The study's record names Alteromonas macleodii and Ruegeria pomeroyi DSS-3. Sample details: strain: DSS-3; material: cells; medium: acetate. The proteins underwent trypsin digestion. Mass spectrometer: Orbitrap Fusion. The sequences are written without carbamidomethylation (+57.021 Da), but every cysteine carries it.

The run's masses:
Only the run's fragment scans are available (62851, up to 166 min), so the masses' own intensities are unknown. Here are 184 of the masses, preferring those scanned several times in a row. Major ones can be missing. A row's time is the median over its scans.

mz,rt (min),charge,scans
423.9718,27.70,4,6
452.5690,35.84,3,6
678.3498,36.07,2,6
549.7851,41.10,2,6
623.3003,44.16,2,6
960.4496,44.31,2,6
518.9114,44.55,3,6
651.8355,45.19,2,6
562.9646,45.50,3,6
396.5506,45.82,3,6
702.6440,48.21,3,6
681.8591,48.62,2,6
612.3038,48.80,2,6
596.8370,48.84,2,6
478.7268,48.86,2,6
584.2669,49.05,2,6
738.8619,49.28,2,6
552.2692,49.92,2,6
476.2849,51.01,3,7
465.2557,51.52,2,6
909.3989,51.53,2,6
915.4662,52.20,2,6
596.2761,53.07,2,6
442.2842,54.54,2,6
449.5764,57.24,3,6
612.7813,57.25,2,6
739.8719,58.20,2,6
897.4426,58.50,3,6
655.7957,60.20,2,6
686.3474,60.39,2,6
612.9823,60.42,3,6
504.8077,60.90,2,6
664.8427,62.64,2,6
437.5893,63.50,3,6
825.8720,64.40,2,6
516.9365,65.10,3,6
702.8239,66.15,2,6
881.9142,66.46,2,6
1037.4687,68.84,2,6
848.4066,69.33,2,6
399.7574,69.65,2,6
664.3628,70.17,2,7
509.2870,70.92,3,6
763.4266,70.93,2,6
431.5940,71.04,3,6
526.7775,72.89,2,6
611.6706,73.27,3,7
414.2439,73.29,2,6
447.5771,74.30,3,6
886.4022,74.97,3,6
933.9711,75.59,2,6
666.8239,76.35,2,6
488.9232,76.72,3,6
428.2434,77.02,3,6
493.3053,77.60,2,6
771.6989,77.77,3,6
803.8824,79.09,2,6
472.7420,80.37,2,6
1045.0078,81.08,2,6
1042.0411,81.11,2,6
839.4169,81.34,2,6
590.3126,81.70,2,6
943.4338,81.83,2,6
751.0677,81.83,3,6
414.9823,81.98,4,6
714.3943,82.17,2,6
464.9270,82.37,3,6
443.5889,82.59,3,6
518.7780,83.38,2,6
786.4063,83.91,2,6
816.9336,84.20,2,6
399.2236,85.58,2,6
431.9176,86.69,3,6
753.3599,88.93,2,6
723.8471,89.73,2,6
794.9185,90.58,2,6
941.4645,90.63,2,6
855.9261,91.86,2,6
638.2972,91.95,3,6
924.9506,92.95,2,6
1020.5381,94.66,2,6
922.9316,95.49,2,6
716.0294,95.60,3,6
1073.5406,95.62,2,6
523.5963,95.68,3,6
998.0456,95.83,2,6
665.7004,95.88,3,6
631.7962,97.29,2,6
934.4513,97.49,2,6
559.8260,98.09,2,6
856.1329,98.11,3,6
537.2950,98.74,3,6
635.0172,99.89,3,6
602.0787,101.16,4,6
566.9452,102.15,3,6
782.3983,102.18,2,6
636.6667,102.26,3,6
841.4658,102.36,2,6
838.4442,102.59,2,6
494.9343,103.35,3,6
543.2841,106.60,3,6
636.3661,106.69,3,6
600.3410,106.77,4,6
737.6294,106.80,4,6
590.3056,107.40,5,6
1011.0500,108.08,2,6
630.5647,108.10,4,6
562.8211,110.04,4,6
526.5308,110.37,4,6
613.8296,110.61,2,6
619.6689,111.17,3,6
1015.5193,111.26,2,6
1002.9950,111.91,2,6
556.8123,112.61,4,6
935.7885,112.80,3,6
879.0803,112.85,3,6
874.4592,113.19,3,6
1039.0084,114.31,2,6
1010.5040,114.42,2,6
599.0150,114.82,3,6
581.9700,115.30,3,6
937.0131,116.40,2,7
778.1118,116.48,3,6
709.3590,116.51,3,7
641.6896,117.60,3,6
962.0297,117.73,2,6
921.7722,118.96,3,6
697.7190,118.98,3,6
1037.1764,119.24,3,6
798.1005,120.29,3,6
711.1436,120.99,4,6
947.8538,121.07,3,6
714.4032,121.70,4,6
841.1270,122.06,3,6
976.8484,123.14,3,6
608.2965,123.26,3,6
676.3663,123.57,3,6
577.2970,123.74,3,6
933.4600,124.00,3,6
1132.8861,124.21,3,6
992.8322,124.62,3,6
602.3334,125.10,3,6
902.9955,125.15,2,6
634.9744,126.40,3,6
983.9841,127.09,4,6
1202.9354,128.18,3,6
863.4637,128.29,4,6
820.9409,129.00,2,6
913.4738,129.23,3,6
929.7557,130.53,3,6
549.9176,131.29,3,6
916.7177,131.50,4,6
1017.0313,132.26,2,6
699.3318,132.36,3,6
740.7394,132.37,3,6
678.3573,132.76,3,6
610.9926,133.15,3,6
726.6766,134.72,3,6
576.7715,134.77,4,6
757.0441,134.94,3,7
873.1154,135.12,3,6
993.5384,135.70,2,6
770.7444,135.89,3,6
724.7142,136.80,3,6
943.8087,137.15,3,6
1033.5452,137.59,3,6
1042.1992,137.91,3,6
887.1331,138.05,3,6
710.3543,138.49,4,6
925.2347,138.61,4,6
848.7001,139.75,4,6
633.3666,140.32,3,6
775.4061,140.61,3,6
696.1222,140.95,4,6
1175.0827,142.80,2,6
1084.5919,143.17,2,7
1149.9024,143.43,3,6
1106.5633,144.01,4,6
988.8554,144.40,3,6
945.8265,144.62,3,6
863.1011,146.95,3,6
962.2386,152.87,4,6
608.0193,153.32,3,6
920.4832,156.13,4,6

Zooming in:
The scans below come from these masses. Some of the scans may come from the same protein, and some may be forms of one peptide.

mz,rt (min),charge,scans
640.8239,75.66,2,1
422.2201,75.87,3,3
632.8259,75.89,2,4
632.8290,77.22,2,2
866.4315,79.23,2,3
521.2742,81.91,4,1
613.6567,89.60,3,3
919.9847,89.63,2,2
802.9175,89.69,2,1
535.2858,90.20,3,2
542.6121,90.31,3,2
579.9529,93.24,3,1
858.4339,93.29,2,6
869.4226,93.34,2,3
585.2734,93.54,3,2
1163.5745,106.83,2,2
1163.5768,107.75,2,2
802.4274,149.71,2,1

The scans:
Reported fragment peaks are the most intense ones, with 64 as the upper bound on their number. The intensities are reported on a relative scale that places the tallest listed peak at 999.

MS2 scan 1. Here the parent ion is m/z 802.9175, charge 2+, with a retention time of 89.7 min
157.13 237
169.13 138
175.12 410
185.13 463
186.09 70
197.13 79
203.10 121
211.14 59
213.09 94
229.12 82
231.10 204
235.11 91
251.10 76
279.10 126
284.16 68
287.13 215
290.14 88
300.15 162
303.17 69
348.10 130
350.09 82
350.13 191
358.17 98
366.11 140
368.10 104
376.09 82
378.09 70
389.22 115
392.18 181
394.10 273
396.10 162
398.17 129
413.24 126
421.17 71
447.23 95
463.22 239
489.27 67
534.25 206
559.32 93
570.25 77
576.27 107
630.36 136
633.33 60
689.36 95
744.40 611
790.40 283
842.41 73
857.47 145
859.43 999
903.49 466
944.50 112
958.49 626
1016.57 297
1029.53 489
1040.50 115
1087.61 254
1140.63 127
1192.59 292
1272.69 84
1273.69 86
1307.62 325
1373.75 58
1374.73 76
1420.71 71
Candidate peptides:
1) LAIDYAVN[Deamidated]NAGIVDR 0.98
Peak identities:
175.12 y1
290.14 y2
389.22 y3
559.32 y5
630.36 y6
744.40 y7
859.43 y8
958.49 y9
1029.53 y10
1192.59 y11
1307.62 y12
1420.71 y13
185.13 b2
413.24 b4
842.41 y8-NH3
157.13 a2
186.09 int(NA)
229.12 int(ID)
235.11 int(YA)
251.10 int(DY-CO)
279.10 int(DY)
300.15 int(AID)
350.13 int(DYA)
392.18 int(IDY)
463.22 int(AIDY)

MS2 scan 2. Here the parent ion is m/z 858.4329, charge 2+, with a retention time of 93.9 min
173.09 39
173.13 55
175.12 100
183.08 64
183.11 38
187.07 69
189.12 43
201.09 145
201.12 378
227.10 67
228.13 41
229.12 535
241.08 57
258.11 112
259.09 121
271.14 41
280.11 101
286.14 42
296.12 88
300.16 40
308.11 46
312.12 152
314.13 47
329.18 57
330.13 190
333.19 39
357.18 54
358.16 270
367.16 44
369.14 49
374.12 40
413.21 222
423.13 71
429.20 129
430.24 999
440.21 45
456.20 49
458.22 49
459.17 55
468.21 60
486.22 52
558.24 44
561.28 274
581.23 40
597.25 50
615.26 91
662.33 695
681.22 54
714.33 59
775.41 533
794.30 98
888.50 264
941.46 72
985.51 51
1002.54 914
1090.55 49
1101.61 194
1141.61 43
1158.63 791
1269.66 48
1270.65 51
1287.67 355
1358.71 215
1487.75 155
Candidate peptides:
1) VEEAEGVNLITMPGTR 0.99
Peak identities:
175.12 y1
333.19 y3
430.24 y4
561.28 y5
662.33 y6
775.41 y7
888.50 y8
1002.54 y9
1101.61 y10
1158.63 y11
1287.67 y12
1358.71 y13
1487.75 y14
229.12 b2
358.16 b3
429.20 b4
558.24 b5
615.26 b6
714.33 b7
941.46 b9
413.21 y4-NH3
985.51 y9-NH3
1141.61 y11-NH3
1269.66 y12-H2O
1270.65 y12-NH3
597.25 b6-H2O
201.12 a2
173.09 int(EA-CO)
183.08 int(EA-H2O)
187.07 int(EG)
201.09 int(EA)
228.13 int(NL)
241.08 int(EE-H2O)
258.11 int(AEG)
259.09 int(EE)
271.14 int(GVN)
286.14 int(EGV)
312.12 int(EEA-H2O)
330.13 int(EEA)
357.18 int(AEGV)
459.17 int(EEAE)

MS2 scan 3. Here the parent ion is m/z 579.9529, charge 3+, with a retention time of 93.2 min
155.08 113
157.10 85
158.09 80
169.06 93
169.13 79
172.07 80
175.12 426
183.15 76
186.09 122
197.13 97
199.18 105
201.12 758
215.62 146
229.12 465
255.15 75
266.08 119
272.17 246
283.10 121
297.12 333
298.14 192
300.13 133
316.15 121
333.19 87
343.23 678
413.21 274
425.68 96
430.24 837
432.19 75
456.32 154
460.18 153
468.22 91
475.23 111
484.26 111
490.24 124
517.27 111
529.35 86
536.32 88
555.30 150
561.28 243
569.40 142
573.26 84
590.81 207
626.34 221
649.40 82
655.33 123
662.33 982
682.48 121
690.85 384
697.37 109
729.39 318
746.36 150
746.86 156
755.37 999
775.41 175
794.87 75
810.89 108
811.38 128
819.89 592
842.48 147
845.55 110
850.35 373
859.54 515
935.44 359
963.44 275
Compared with scan 2, the neutral mass is about 21.99 Da heavier. Recurring here: that scan's b2, y1, y3, y4, y5, y6 and y7. Shifted by that mass: that scan's b9 to 963.44.
Candidate peptides:
1) VEEAEGVNLITMPGTR, carrying a sodium ion in place of a proton (+21.982 Da) at an undetermined site 0.90
Peak identities:
175.12 y1
333.19 y3
430.24 y4
215.62 y4(2+)
561.28 y5
662.33 y6
775.41 y7
655.33 y12(2+)
690.85 y13(2+)
755.37 y14(2+)
819.89 y15(2+)
229.12 b2
850.35 b8
963.44 b9
158.09 y1-NH3
413.21 y4-NH3
746.36 y14-H2O(2+)
810.89 y15-H2O(2+)
811.38 y15-NH3(2+)
201.12 a2
935.44 a9
155.08 int(PG)
157.10 int(GV)
746.86 y14-H2O(2+) M+1

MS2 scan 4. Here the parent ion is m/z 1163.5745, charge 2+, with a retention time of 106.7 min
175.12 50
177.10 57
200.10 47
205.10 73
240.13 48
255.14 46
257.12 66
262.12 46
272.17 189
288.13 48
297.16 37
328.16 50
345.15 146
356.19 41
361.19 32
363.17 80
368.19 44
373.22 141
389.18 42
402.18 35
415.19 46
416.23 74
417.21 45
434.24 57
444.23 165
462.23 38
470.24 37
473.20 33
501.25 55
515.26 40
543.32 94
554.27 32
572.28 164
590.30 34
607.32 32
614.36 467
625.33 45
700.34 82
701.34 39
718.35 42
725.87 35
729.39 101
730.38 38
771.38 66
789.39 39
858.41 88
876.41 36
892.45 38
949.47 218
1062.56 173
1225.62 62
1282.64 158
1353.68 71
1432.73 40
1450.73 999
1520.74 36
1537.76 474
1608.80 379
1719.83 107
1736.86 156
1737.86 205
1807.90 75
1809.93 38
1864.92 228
Candidate peptides:
1) GFGTVGAQASPAGYLGYDAGLTPR 0.99
Peak identities:
175.12 y1
272.17 y2
373.22 y3
543.32 y5
614.36 y6
729.39 y7
892.45 y8
949.47 y9
1062.56 y10
1225.62 y11
1282.64 y12
1353.68 y13
1450.73 y14
725.87 y14(2+)
1537.76 y15
1608.80 y16
1736.86 y17
1807.90 y18
1864.92 y19
205.10 b2
262.12 b3
363.17 b4
462.23 b5
590.30 b7
718.35 b8
789.39 b9
876.41 b10
255.14 y2-NH3
356.19 y3-NH3
1432.73 y14-H2O
1520.74 y15-NH3
1719.83 y17-NH3
345.15 b4-H2O
444.23 b5-H2O
501.25 b6-H2O
572.28 b7-H2O
700.34 b8-H2O
771.38 b9-H2O
858.41 b10-H2O
177.10 a2
200.10 int(AQ)
257.12 int(GAQ)
328.16 int(GAQA)
389.18 int(PAGY)
1737.86 y17 M+1

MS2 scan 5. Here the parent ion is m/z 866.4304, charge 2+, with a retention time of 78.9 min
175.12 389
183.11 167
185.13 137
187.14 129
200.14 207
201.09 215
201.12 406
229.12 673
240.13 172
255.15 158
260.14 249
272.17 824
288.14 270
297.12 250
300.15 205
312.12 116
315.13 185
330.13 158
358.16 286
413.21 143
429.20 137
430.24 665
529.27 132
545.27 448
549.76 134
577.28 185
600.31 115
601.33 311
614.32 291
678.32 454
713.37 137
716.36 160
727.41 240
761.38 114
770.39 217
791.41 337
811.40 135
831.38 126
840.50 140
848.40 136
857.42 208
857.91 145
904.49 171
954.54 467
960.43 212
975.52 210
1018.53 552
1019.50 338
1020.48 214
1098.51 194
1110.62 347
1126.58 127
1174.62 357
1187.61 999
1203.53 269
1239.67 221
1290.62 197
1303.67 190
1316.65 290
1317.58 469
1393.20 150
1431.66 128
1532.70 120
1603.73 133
Relative to scan 2, the neutral mass is about 15.99 Da heavier. Shared peaks include scan 2's b2, b3, b4, y1 and y4. Moved by the same mass: that scan's y5 to 577.28, y6 to 678.32, y7 to 791.41, y8 to 904.49, y9 to 1018.53.
Candidate peptides:
1) VEEAEGVNLITM[Oxidation]PGTR 0.99
Peak identities:
175.12 y1
430.24 y4
577.28 y5
678.32 y6
791.41 y7
904.49 y8
1018.53 y9
1174.62 y11
1303.67 y12
229.12 b2
358.16 b3
429.20 b4
413.21 y4-NH3
614.32 y6-CH4SO
727.41 y7-CH4SO
840.50 y8-CH4SO
954.54 y9-CH4SO
1110.62 y11-CH4SO
1239.67 y12-CH4SO
201.12 a2
857.42 p-H2O(2+)
312.12 int(EEA-H2O)
330.13 int(EEA)

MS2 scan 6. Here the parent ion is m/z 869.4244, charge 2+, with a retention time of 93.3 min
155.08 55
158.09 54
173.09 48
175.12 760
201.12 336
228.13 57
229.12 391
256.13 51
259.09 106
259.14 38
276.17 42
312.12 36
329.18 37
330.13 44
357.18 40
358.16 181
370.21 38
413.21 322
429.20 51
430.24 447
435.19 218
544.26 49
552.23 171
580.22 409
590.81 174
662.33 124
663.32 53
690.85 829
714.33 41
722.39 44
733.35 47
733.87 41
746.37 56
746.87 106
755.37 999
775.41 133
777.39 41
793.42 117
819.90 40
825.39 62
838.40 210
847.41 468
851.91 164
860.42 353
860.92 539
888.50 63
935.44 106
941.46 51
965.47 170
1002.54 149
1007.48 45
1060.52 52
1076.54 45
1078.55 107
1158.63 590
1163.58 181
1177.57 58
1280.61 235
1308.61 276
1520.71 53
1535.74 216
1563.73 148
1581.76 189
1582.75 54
Same neutral mass as scan 3, in a different charge state and at about the same time. The peaks in common include that scan's b2, y1, y4, y6, y7, y13(2+) and y14(2+).
Candidate peptides:
1) VEEAEGVNLITMPGTR plus a sodium ion in place of a proton (+21.982 Da), site not determined 0.90
Peak identities:
175.12 y1
276.17 y2
430.24 y4
662.33 y6
775.41 y7
888.50 y8
1002.54 y9
1158.63 y11
690.85 y13(2+)
755.37 y14(2+)
229.12 b2
358.16 b3
429.20 b4
580.22 b5
1177.57 b11
1308.61 b12
1563.73 b15
158.09 y1-NH3
259.14 y2-NH3
413.21 y4-NH3
746.37 y14-H2O(2+)
201.12 a2
552.23 a5
1535.74 a15
860.42 p-H2O(2+)
860.92 p-NH3(2+)
155.08 int(PG)
228.13 int(NL)
256.13 int(PGT)
259.09 int(EE)
312.12 int(EEA-H2O)
330.13 int(EEA)

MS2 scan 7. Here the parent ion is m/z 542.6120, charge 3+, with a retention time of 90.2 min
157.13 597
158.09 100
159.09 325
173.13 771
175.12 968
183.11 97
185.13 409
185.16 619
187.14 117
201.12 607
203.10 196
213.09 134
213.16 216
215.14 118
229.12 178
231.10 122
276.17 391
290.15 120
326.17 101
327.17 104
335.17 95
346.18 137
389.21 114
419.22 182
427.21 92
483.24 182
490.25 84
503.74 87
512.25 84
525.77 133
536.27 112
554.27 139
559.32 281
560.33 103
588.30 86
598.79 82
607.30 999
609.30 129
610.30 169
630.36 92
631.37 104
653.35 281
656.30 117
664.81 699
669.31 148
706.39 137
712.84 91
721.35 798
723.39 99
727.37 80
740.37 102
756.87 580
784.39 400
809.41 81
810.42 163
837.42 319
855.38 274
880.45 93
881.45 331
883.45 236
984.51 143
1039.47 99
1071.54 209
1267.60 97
Candidate peptides: none found

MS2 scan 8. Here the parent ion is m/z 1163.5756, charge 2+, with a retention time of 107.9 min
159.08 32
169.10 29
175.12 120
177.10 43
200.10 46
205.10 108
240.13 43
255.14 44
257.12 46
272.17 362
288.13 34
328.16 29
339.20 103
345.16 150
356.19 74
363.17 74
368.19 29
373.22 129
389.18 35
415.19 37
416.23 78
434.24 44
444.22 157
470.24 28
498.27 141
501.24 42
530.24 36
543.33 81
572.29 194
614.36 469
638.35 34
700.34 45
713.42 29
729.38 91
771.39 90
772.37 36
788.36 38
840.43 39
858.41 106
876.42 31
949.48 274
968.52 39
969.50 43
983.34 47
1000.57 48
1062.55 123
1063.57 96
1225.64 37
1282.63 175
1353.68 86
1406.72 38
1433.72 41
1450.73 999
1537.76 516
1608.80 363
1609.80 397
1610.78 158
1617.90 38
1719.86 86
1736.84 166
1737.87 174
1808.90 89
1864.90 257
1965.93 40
The same precursor as scan 4. Recurring here: scan 4's y11, y12, y13, y14, y15, y16, y17 and y19.
Candidate peptides:
1) GFGTVGAQASPAGYLGYDAGLTPR 0.99
Peak identities:
175.12 y1
272.17 y2
373.22 y3
543.33 y5
614.36 y6
729.38 y7
949.48 y9
1062.55 y10
1225.64 y11
1282.63 y12
1353.68 y13
1450.73 y14
1537.76 y15
1608.80 y16
1736.84 y17
1864.90 y19
205.10 b2
363.17 b4
876.42 b10
255.14 y2-NH3
356.19 y3-NH3
1433.72 y14-NH3
1719.86 y17-NH3
345.16 b4-H2O
444.22 b5-H2O
501.24 b6-H2O
572.29 b7-H2O
700.34 b8-H2O
771.39 b9-H2O
772.37 b9-NH3
858.41 b10-H2O
177.10 a2
159.08 int(GT)
169.10 int(PA)
200.10 int(AQ)
257.12 int(GAQ)
328.16 int(GAQA)
389.18 int(PAGY)
1609.80 y16 M+1

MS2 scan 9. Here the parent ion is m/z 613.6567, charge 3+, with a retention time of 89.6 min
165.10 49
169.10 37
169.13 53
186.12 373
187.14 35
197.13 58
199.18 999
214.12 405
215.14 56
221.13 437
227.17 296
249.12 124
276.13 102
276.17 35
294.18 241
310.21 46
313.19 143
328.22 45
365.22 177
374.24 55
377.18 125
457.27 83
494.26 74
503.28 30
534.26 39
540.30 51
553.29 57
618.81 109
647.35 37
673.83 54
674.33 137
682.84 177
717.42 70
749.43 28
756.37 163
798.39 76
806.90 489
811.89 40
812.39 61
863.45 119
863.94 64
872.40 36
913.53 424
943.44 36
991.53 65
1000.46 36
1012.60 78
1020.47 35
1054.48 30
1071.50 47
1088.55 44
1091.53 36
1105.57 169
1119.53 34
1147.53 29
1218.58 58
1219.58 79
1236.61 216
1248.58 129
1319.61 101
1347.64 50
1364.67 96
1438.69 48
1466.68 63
Candidate peptides:
1) IITFQMNQNRVEAFK 0.99
Peak identities:
294.18 y2
365.22 y3
494.26 y4
749.43 y6
991.53 y8
1105.57 y9
553.29 y9(2+)
1236.61 y10
618.81 y10(2+)
1364.67 y11
682.84 y11(2+)
756.37 y12(2+)
806.90 y13(2+)
227.17 b2
328.22 b3
276.17 y2-H2O
1088.55 y9-NH3
1219.58 y10-NH3
1347.64 y11-NH3
673.83 y11-H2O(2+)
674.33 y11-NH3(2+)
798.39 y13-NH3(2+)
310.21 b3-H2O
199.18 a2
187.14 int(IT-CO)
197.13 int(IT-H2O)
215.14 int(IT)
221.13 int(TF-CO)
249.12 int(TF)
276.13 int(FQ)
377.18 int(TFQ)
Further peaks fit a co-eluting peptide: NVVPVTLELGGK, charge 2, m/z 613.36; its peaks: b2 214.12, b3 313.19, y4 374.24, y5 503.28, y7 717.42, y9 913.53, y10 1012.60

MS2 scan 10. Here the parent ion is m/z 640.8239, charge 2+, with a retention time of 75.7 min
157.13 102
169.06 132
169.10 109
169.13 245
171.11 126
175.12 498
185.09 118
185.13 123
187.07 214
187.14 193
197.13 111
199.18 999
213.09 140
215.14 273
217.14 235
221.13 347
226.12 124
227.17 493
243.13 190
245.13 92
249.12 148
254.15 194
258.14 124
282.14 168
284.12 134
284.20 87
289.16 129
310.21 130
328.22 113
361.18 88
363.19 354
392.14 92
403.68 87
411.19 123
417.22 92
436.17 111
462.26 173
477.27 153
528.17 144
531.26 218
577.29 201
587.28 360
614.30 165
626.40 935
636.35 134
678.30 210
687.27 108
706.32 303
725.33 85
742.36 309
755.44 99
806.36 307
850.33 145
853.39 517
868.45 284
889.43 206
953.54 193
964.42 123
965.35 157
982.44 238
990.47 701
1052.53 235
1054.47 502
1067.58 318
Compared with scan 9, this peptide measures about 558.32 Da lighter. Recurring here: scan 9's b2 and b3. Shifted by that mass, divided by the ion's charge: that scan's y10 to 678.30 (y5 here), y11 to 806.36 (y6 here), y11(2+) to 403.68 (y6(2+) here).
Candidate peptides:
1) IITFQM[Oxidation]NQNR 0.99
Peak identities:
175.12 y1
289.16 y2
417.22 y3
531.26 y4
678.30 y5
806.36 y6
403.68 y6(2+)
1054.47 y8
227.17 b2
328.22 b3
614.30 y5-CH4SO
742.36 y6-CH4SO
889.43 y7-CH4SO
990.47 y8-CH4SO
310.21 b3-H2O
199.18 a2
Further peaks fit a co-eluting peptide: EGLEFEDVSEK, charge 2, m/z 641.29; its peaks: b2 187.07, y3 363.19, y4 462.26, y5 577.29, y6 706.32, y7 853.39, y8 982.44

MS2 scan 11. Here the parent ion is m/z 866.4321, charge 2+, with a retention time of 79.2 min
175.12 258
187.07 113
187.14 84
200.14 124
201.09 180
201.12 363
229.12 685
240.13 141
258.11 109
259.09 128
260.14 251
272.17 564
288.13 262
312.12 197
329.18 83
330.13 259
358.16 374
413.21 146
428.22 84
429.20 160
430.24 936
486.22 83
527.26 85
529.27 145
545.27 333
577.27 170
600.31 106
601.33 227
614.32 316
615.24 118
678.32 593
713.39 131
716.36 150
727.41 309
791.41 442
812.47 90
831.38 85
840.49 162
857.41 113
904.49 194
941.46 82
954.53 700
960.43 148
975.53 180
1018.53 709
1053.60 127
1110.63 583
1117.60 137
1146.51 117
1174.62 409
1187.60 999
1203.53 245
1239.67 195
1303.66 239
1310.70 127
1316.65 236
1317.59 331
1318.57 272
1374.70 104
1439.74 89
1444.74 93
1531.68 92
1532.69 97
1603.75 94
The same precursor as scan 5 and at about the same time. Recurring here: scan 5's y4, y5, y6, y7, y8, y9, y11 and y12.
Candidate peptides:
1) VEEAEGVNLITM[Oxidation]PGTR 0.99
Peak identities:
175.12 y1
430.24 y4
577.27 y5
678.32 y6
791.41 y7
904.49 y8
1018.53 y9
1117.60 y10
1174.62 y11
1303.66 y12
1374.70 y13
229.12 b2
358.16 b3
429.20 b4
941.46 b9
413.21 y4-NH3
614.32 y6-CH4SO
727.41 y7-CH4SO
840.49 y8-CH4SO
954.53 y9-CH4SO
1053.60 y10-CH4SO
1110.63 y11-CH4SO
1239.67 y12-CH4SO
1310.70 y13-CH4SO
1439.74 y14-CH4SO
201.12 a2
258.11 int(AEG)
312.12 int(EEA-H2O)
330.13 int(EEA)

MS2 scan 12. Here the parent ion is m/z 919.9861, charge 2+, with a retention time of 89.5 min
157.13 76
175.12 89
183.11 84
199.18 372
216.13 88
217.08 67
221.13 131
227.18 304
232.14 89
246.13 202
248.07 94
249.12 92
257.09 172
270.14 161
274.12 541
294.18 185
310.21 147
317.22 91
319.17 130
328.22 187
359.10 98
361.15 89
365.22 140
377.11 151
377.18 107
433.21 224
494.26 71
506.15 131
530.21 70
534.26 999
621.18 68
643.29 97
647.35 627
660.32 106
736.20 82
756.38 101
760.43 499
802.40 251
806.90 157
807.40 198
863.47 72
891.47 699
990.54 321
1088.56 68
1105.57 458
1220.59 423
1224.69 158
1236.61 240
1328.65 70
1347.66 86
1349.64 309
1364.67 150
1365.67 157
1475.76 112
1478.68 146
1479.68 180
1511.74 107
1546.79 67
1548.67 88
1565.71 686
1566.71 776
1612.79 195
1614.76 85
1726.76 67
Same neutral mass as scan 9, in a different charge state and at about the same time. Recurring here: scan 9's b3, y2, y3, y4, y9, y10, y11 and y13(2+).
Candidate peptides:
1) IITFQMNQNRVEAFK 0.99
Peak identities:
294.18 y2
365.22 y3
494.26 y4
863.47 y7
1105.57 y9
1236.61 y10
1364.67 y11
1511.74 y12
1612.79 y13
806.90 y13(2+)
227.18 b2
328.22 b3
310.21 b3-H2O
199.18 a2
377.18 int(TFQ)
807.40 y13(2+) M+1
1365.67 y11 M+1
Further peaks fit a co-eluting peptide: ICSEEDDVMLITNSGR, charge 2, m/z 919.91; its peaks: y1 175.12, y2 232.14, b2 274.12, y3 319.17, b3 361.15, y4 433.21, y5 534.26, y6 647.35, y7 760.43, y8 891.47, y9 990.54, y11 1220.59, y12 1349.64, y13 1478.68, y14 1565.71

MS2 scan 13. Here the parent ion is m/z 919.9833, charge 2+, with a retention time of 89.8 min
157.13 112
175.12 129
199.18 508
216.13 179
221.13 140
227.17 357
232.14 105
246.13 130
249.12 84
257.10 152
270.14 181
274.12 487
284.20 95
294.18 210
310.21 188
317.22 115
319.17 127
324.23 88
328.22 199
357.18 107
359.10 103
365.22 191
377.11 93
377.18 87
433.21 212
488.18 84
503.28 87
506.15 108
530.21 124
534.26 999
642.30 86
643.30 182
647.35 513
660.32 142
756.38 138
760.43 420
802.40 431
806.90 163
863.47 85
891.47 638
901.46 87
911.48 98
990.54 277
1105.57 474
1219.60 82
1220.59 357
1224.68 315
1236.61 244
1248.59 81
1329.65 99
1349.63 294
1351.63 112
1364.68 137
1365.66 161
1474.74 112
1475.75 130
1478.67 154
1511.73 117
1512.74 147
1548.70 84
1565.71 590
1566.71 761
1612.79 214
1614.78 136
Same neutral mass as scan 9, at another charge and at about the same time. Recurring here: that scan's b3, y2, y3, y9, y10, y11, y12(2+) and y13(2+).
Candidate peptides:
1) IITFQMNQNRVEAFK 0.99
Peak identities:
294.18 y2
365.22 y3
863.47 y7
1105.57 y9
1236.61 y10
1364.68 y11
1511.73 y12
756.38 y12(2+)
1612.79 y13
806.90 y13(2+)
227.17 b2
328.22 b3
1474.74 b12
1219.60 y10-NH3
310.21 b3-H2O
199.18 a2
911.48 p-NH3(2+)
377.18 int(TFQ)
1475.75 b12 M+1
1512.74 y12 M+1
Further peaks fit a co-eluting peptide: ICSEEDDVMLITNSGR, charge 2, m/z 919.91; its peaks: y1 175.12, y2 232.14, b2 274.12, y3 319.17, y4 433.21, y5 534.26, y6 647.35, y7 760.43, y8 891.47, y9 990.54, y11 1220.59, y12 1349.63, y13 1478.67, y14 1565.71

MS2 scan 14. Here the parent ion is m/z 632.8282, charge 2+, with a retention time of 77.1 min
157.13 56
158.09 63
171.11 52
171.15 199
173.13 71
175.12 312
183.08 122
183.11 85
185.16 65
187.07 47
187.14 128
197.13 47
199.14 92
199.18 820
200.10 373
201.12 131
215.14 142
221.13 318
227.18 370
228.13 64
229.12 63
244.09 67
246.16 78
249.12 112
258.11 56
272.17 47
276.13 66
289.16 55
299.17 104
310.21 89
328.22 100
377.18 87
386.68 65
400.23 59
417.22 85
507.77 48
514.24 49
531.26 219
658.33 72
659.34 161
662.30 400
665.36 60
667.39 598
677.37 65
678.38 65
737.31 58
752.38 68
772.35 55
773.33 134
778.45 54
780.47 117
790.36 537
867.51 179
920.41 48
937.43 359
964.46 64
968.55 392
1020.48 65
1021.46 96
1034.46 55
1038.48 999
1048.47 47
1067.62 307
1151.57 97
Relative to scan 10, this peptide measures about 15.99 Da lighter. The peaks in common include scan 10's b2, b3, y1, y2, y3 and y4. Shifted by that mass: scan 10's y5 to 662.30, y6 to 790.36, y8 to 1038.48.
Candidate peptides:
1) IITFQMNQNR 0.99
Peak identities:
175.12 y1
289.16 y2
417.22 y3
531.26 y4
662.30 y5
790.36 y6
937.43 y7
1038.48 y8
1151.57 y9
227.18 b2
328.22 b3
158.09 y1-NH3
514.24 y4-NH3
773.33 y6-NH3
920.41 y7-NH3
1020.48 y8-H2O
1021.46 y8-NH3
310.21 b3-H2O
199.18 a2
187.14 int(IT-CO)
197.13 int(IT-H2O)
215.14 int(IT)
221.13 int(TF-CO)
249.12 int(TF)
276.13 int(FQ)

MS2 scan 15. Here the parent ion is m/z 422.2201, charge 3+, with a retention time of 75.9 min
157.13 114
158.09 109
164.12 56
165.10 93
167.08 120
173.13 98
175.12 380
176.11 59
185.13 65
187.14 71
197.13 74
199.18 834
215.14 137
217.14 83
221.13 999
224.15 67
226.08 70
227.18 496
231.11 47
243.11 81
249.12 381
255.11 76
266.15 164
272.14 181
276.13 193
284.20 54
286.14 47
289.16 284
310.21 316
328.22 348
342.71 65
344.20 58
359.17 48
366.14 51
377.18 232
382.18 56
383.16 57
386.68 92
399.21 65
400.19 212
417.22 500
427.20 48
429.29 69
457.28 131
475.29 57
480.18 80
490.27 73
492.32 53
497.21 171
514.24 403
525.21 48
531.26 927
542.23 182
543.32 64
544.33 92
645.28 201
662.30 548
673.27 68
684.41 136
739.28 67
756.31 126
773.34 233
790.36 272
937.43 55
The same neutral mass as scan 14, in a different charge state. Recurring here: scan 14's b3, y1, y2, y3, y4, y5, y6 and y7.
Candidate peptides:
1) IITFQMNQNR 0.99
Peak identities:
175.12 y1
289.16 y2
417.22 y3
531.26 y4
662.30 y5
790.36 y6
937.43 y7
227.18 b2
328.22 b3
475.29 b4
158.09 y1-NH3
272.14 y2-NH3
399.21 y3-H2O
400.19 y3-NH3
514.24 y4-NH3
645.28 y5-NH3
773.34 y6-NH3
310.21 b3-H2O
457.28 b4-H2O
199.18 a2
187.14 int(IT-CO)
197.13 int(IT-H2O)
215.14 int(IT)
221.13 int(TF-CO)
231.11 int(TF-H2O)
243.11 int(NQ)
249.12 int(TF)
276.13 int(FQ)
359.17 int(TFQ-H2O)
377.18 int(TFQ)
490.27 int(ITFQ)

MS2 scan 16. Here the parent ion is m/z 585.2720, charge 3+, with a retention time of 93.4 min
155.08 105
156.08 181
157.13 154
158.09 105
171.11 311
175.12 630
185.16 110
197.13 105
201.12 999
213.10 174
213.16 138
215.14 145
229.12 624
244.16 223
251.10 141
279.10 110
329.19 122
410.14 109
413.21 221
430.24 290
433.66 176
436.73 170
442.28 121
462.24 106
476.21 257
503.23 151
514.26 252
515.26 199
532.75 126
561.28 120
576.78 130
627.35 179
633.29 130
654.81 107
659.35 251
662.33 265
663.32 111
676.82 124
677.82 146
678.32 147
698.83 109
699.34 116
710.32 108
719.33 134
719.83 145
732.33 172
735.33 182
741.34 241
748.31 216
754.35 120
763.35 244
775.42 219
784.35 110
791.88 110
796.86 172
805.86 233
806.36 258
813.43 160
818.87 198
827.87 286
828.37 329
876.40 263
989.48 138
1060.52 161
Relative to scan 2, the neutral mass is about 37.94 Da heavier. Shared peaks include that scan's b2, y1, y4, y5, y6 and y7.
Candidate peptides:
1) VEEAEGVNLITMPGTR + a calcium ion in place of two protons (+37.947 Da) (site open) 0.90
Peak identities:
175.12 y1
430.24 y4
561.28 y5
662.33 y6
775.42 y7
698.83 y13(2+)
763.35 y14(2+)
827.87 y15(2+)
229.12 b2
158.09 y1-NH3
413.21 y4-NH3
754.35 y14-H2O(2+)
818.87 y15-H2O(2+)
201.12 a2
699.34 y13(2+) M+1
828.37 y15(2+) M+1

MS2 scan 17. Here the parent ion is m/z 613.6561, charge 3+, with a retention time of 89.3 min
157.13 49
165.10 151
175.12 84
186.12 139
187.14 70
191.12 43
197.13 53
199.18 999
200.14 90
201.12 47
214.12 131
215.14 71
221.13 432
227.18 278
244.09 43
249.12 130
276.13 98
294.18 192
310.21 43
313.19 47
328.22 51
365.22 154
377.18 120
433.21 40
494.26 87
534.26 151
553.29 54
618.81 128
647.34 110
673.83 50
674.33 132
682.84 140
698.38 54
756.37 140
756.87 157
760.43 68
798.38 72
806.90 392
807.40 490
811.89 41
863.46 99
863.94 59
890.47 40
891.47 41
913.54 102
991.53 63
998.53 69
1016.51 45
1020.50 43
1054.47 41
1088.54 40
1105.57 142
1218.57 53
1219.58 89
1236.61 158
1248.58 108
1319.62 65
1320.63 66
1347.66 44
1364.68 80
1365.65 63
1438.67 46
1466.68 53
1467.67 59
Same precursor as scan 9 and at about the same time. Recurring here: scan 9's y9, y9(2+), y10, y10(2+), y11, y11(2+), y12(2+) and y13(2+).
Candidate peptides:
1) IITFQMNQNRVEAFK 0.99
Peak identities:
294.18 y2
365.22 y3
494.26 y4
991.53 y8
1105.57 y9
553.29 y9(2+)
1236.61 y10
618.81 y10(2+)
1364.68 y11
682.84 y11(2+)
756.37 y12(2+)
806.90 y13(2+)
227.18 b2
328.22 b3
1088.54 y9-NH3
1219.58 y10-NH3
673.83 y11-H2O(2+)
674.33 y11-NH3(2+)
798.38 y13-NH3(2+)
310.21 b3-H2O
199.18 a2
187.14 int(IT-CO)
197.13 int(IT-H2O)
215.14 int(IT)
221.13 int(TF-CO)
249.12 int(TF)
276.13 int(FQ)
377.18 int(TFQ)
756.87 y12(2+) M+1
807.40 y13(2+) M+1

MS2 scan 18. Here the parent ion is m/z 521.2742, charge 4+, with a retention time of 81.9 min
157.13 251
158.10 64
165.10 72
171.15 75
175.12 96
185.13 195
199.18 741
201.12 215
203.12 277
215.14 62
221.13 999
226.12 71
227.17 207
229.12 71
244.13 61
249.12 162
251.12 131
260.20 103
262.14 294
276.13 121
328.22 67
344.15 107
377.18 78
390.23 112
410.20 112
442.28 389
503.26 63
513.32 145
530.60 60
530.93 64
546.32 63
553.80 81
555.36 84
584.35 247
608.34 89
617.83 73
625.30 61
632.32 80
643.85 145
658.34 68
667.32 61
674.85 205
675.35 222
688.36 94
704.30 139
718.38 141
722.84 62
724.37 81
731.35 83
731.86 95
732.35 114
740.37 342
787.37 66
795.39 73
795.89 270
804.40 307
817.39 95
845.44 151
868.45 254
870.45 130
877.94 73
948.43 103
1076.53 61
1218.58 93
Against scan 12, this peptide measures about 243.11 Da heavier. Shared peaks include scan 12's b2 and b3. Shifted by that mass: scan 12's y3 to 608.34 (y5 here).
Candidate peptides:
1) IITFQMNQNRVEAFKDK 0.99
Peak identities:
262.14 y2
390.23 y3
608.34 y5
553.80 y9(2+)
617.83 y10(2+)
674.85 y11(2+)
740.37 y12(2+)
804.40 y13(2+)
877.94 y14(2+)
227.17 b2
328.22 b3
244.13 y2-H2O
731.86 y12-NH3(2+)
795.39 y13-H2O(2+)
795.89 y13-NH3(2+)
199.18 a2
377.18 int(TFQ)
675.35 y11(2+) M+1
732.35 y12-NH3(2+) M+1

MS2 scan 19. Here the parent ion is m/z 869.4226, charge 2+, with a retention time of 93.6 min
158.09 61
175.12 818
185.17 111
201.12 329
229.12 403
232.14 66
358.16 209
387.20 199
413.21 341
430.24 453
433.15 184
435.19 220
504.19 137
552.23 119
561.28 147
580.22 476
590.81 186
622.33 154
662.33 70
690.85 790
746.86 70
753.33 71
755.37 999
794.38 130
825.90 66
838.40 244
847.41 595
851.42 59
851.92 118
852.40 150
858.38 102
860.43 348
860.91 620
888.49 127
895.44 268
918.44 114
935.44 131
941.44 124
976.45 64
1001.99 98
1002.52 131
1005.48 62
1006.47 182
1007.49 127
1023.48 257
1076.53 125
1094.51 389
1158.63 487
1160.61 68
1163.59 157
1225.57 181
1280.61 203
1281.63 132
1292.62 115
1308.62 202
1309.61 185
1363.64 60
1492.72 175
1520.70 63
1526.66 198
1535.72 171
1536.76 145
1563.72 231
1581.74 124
Same precursor as scan 6 and at about the same time. The peaks in common include that scan's b15, y1, y4, y6, y8, y11, y13(2+) and y14(2+).
Candidate peptides:
1) VEEAEGVNLITMPGTR and a sodium ion in place of a proton (+21.982 Da), position not fixed by the fragments 0.90
Peak identities:
175.12 y1
430.24 y4
561.28 y5
662.33 y6
888.49 y8
1158.63 y11
690.85 y13(2+)
755.37 y14(2+)
229.12 b2
358.16 b3
580.22 b5
1076.53 b10
1308.62 b12
1563.72 b15
158.09 y1-NH3
413.21 y4-NH3
1292.62 y12-NH3
1492.72 y14-NH3
746.86 y14-NH3(2+)
201.12 a2
552.23 a5
860.43 p-H2O(2+)
860.91 p-NH3(2+)

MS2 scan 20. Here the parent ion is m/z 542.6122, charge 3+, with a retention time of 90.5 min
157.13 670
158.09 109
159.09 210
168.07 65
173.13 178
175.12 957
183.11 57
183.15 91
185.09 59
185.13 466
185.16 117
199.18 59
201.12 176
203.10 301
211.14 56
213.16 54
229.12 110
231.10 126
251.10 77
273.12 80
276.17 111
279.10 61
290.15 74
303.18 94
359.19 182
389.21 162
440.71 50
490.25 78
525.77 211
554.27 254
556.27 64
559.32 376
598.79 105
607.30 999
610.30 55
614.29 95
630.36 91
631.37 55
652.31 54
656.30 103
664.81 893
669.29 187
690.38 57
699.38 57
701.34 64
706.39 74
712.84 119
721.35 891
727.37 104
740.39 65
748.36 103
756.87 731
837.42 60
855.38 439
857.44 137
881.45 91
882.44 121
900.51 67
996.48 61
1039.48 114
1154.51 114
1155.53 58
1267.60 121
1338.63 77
Candidate peptides: not identified

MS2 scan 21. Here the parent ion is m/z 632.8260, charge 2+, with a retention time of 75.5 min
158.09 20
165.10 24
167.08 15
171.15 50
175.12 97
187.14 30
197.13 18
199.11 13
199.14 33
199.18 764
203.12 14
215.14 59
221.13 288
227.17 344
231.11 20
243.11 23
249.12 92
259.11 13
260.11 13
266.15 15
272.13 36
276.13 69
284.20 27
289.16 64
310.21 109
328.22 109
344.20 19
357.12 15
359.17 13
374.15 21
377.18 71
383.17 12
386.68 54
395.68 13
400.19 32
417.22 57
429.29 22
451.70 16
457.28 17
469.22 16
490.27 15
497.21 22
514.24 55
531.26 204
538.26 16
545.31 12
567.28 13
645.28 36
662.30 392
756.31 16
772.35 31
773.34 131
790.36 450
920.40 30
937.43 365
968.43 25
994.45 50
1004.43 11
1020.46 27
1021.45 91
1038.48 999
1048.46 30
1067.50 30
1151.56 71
The same neutral mass as scan 15, at another charge and at about the same time. Shared peaks include scan 15's b3, y1, y2, y3, y4, y5, y6 and y7.
Candidate peptides:
1) IITFQMNQNR 0.99
Peak identities:
175.12 y1
289.16 y2
417.22 y3
531.26 y4
662.30 y5
790.36 y6
395.68 y6(2+)
937.43 y7
469.22 y7(2+)
1038.48 y8
1151.56 y9
227.17 b2
328.22 b3
158.09 y1-NH3
272.13 y2-NH3
400.19 y3-NH3
514.24 y4-NH3
645.28 y5-NH3
773.34 y6-NH3
920.40 y7-NH3
1020.46 y8-H2O
1021.45 y8-NH3
567.28 y9-H2O(2+)
310.21 b3-H2O
457.28 b4-H2O
199.18 a2
187.14 int(IT-CO)
197.13 int(IT-H2O)
215.14 int(IT)
221.13 int(TF-CO)
231.11 int(TF-H2O)
243.11 int(NQ)
249.12 int(TF)
260.11 int(QM)
276.13 int(FQ)
359.17 int(TFQ-H2O)
374.15 int(QMN)
377.18 int(TFQ)
490.27 int(ITFQ)

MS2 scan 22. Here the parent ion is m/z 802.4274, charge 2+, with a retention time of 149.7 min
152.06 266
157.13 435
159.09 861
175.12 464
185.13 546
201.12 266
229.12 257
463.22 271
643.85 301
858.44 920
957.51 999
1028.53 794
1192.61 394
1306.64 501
Against scan 1, this peptide measures about 0.98 Da lighter. Shared peaks include scan 1's b2 and y1. Moved by the same mass: scan 1's y8 to 858.44, y9 to 957.51, y12 to 1306.64.
Candidate peptides:
1) LAIDYAVNNAGIVDR 0.90
Peak identities:
175.12 y1
858.44 y8
957.51 y9
1306.64 y12
185.13 b2
157.13 a2
201.12 int(ID-CO)
229.12 int(ID)
463.22 int(AIDY)

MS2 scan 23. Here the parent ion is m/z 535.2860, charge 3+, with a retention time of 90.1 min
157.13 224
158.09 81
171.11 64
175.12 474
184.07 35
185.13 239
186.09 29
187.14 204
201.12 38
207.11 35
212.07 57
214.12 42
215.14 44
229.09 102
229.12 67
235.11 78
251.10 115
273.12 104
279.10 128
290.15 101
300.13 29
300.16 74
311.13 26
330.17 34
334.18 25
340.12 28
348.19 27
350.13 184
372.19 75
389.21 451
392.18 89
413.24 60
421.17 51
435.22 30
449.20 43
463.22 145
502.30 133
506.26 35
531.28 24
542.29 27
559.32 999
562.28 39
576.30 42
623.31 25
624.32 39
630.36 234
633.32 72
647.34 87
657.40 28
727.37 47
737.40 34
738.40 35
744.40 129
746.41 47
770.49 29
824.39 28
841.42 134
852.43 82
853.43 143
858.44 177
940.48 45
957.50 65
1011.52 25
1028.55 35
Same neutral mass as scan 22, at another charge, but 60 min earlier. Shared peaks include scan 22's b2, y1 and y8.
Candidate peptides:
1) LAIDYAVNNAGIVDR 0.99
Peak identities:
175.12 y1
290.15 y2
389.21 y3
502.30 y4
559.32 y5
630.36 y6
744.40 y7
858.44 y8
1028.55 y10
185.13 b2
413.24 b4
576.30 b5
647.34 b6
746.41 b7
158.09 y1-NH3
273.12 y2-NH3
372.19 y3-NH3
542.29 y5-NH3
727.37 y7-NH3
841.42 y8-NH3
940.48 y9-NH3
1011.52 y10-NH3
506.26 y10-NH3(2+)
157.13 a2
171.11 int(AV)
186.09 int(NA)
201.12 int(ID-CO)
207.11 int(YA-CO)
214.12 int(VN)
229.09 int(NN)
229.12 int(ID)
235.11 int(YA)
251.10 int(DY-CO)
279.10 int(DY)
300.13 int(NNA)
300.16 int(AID)
334.18 int(YAV)
350.13 int(DYA)
392.18 int(IDY)
449.20 int(DYAV)
463.22 int(AIDY)

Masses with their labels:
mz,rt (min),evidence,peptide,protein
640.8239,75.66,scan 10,IITFQM[Oxidation]NQNR,"Oligopeptide/dipeptide ABC transporter, periplasmic substrate-binding protein (Q5LLZ1)"
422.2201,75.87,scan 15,IITFQMNQNR,"Oligopeptide/dipeptide ABC transporter, periplasmic substrate-binding protein (Q5LLZ1)"
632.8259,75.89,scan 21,IITFQMNQNR,"Oligopeptide/dipeptide ABC transporter, periplasmic substrate-binding protein (Q5LLZ1)"
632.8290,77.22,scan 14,IITFQMNQNR,"Oligopeptide/dipeptide ABC transporter, periplasmic substrate-binding protein (Q5LLZ1)"
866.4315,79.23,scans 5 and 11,VEEAEGVNLITM[Oxidation]PGTR,"Oligopeptide/dipeptide ABC transporter, periplasmic substrate-binding protein (Q5LLZ1)"
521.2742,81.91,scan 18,IITFQMNQNRVEAFKDK,"Oligopeptide/dipeptide ABC transporter, periplasmic substrate-binding protein (Q5LLZ1)"
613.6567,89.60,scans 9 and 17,IITFQMNQNRVEAFK,"Oligopeptide/dipeptide ABC transporter, periplasmic substrate-binding protein (Q5LLZ1)"
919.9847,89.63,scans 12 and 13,IITFQMNQNRVEAFK,"Oligopeptide/dipeptide ABC transporter, periplasmic substrate-binding protein (Q5LLZ1)"
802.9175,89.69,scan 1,LAIDYAVN[Deamidated]NAGIVDR,"Oligopeptide/dipeptide ABC transporter, periplasmic substrate-binding protein (Q5LLZ1)"
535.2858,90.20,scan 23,LAIDYAVNNAGIVDR,"Oligopeptide/dipeptide ABC transporter, periplasmic substrate-binding protein (Q5LLZ1)"
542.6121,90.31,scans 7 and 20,not assigned,-
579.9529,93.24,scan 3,"VEEAEGVNLITMPGTR and a sodium ion in place of a proton (+21.982 Da), position not fixed by the fragments","Oligopeptide/dipeptide ABC transporter, periplasmic substrate-binding protein (Q5LLZ1)"
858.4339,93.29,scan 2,VEEAEGVNLITMPGTR,"Oligopeptide/dipeptide ABC transporter, periplasmic substrate-binding protein (Q5LLZ1)"
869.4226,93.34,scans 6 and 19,"VEEAEGVNLITMPGTR, carrying a sodium ion in place of a proton (+21.982 Da) at an undetermined site","Oligopeptide/dipeptide ABC transporter, periplasmic substrate-binding protein (Q5LLZ1)"
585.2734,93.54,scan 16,VEEAEGVNLITMPGTR + a calcium ion in place of two protons (+37.947 Da) (site open),"Oligopeptide/dipeptide ABC transporter, periplasmic substrate-binding protein (Q5LLZ1)"
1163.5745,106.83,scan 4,GFGTVGAQASPAGYLGYDAGLTPR,"Oligopeptide/dipeptide ABC transporter, periplasmic substrate-binding protein (Q5LLZ1)"
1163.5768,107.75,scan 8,GFGTVGAQASPAGYLGYDAGLTPR,"Oligopeptide/dipeptide ABC transporter, periplasmic substrate-binding protein (Q5LLZ1)"
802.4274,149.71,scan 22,LAIDYAVNNAGIVDR,"Oligopeptide/dipeptide ABC transporter, periplasmic substrate-binding protein (Q5LLZ1)"

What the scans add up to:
- Scans 1, 2, 3, 4, 5, 6, 8, 9, 10, 11, 12, 13, 14, 15, 16, 17, 18, 19, 21, 22 and 23: 6 peptides of Oligopeptide/dipeptide ABC transporter, periplasmic substrate-binding protein (SPO3774, Q5LLZ1). These scans cover residues 259-291, 295-309 and 313-336 of its 519 residues.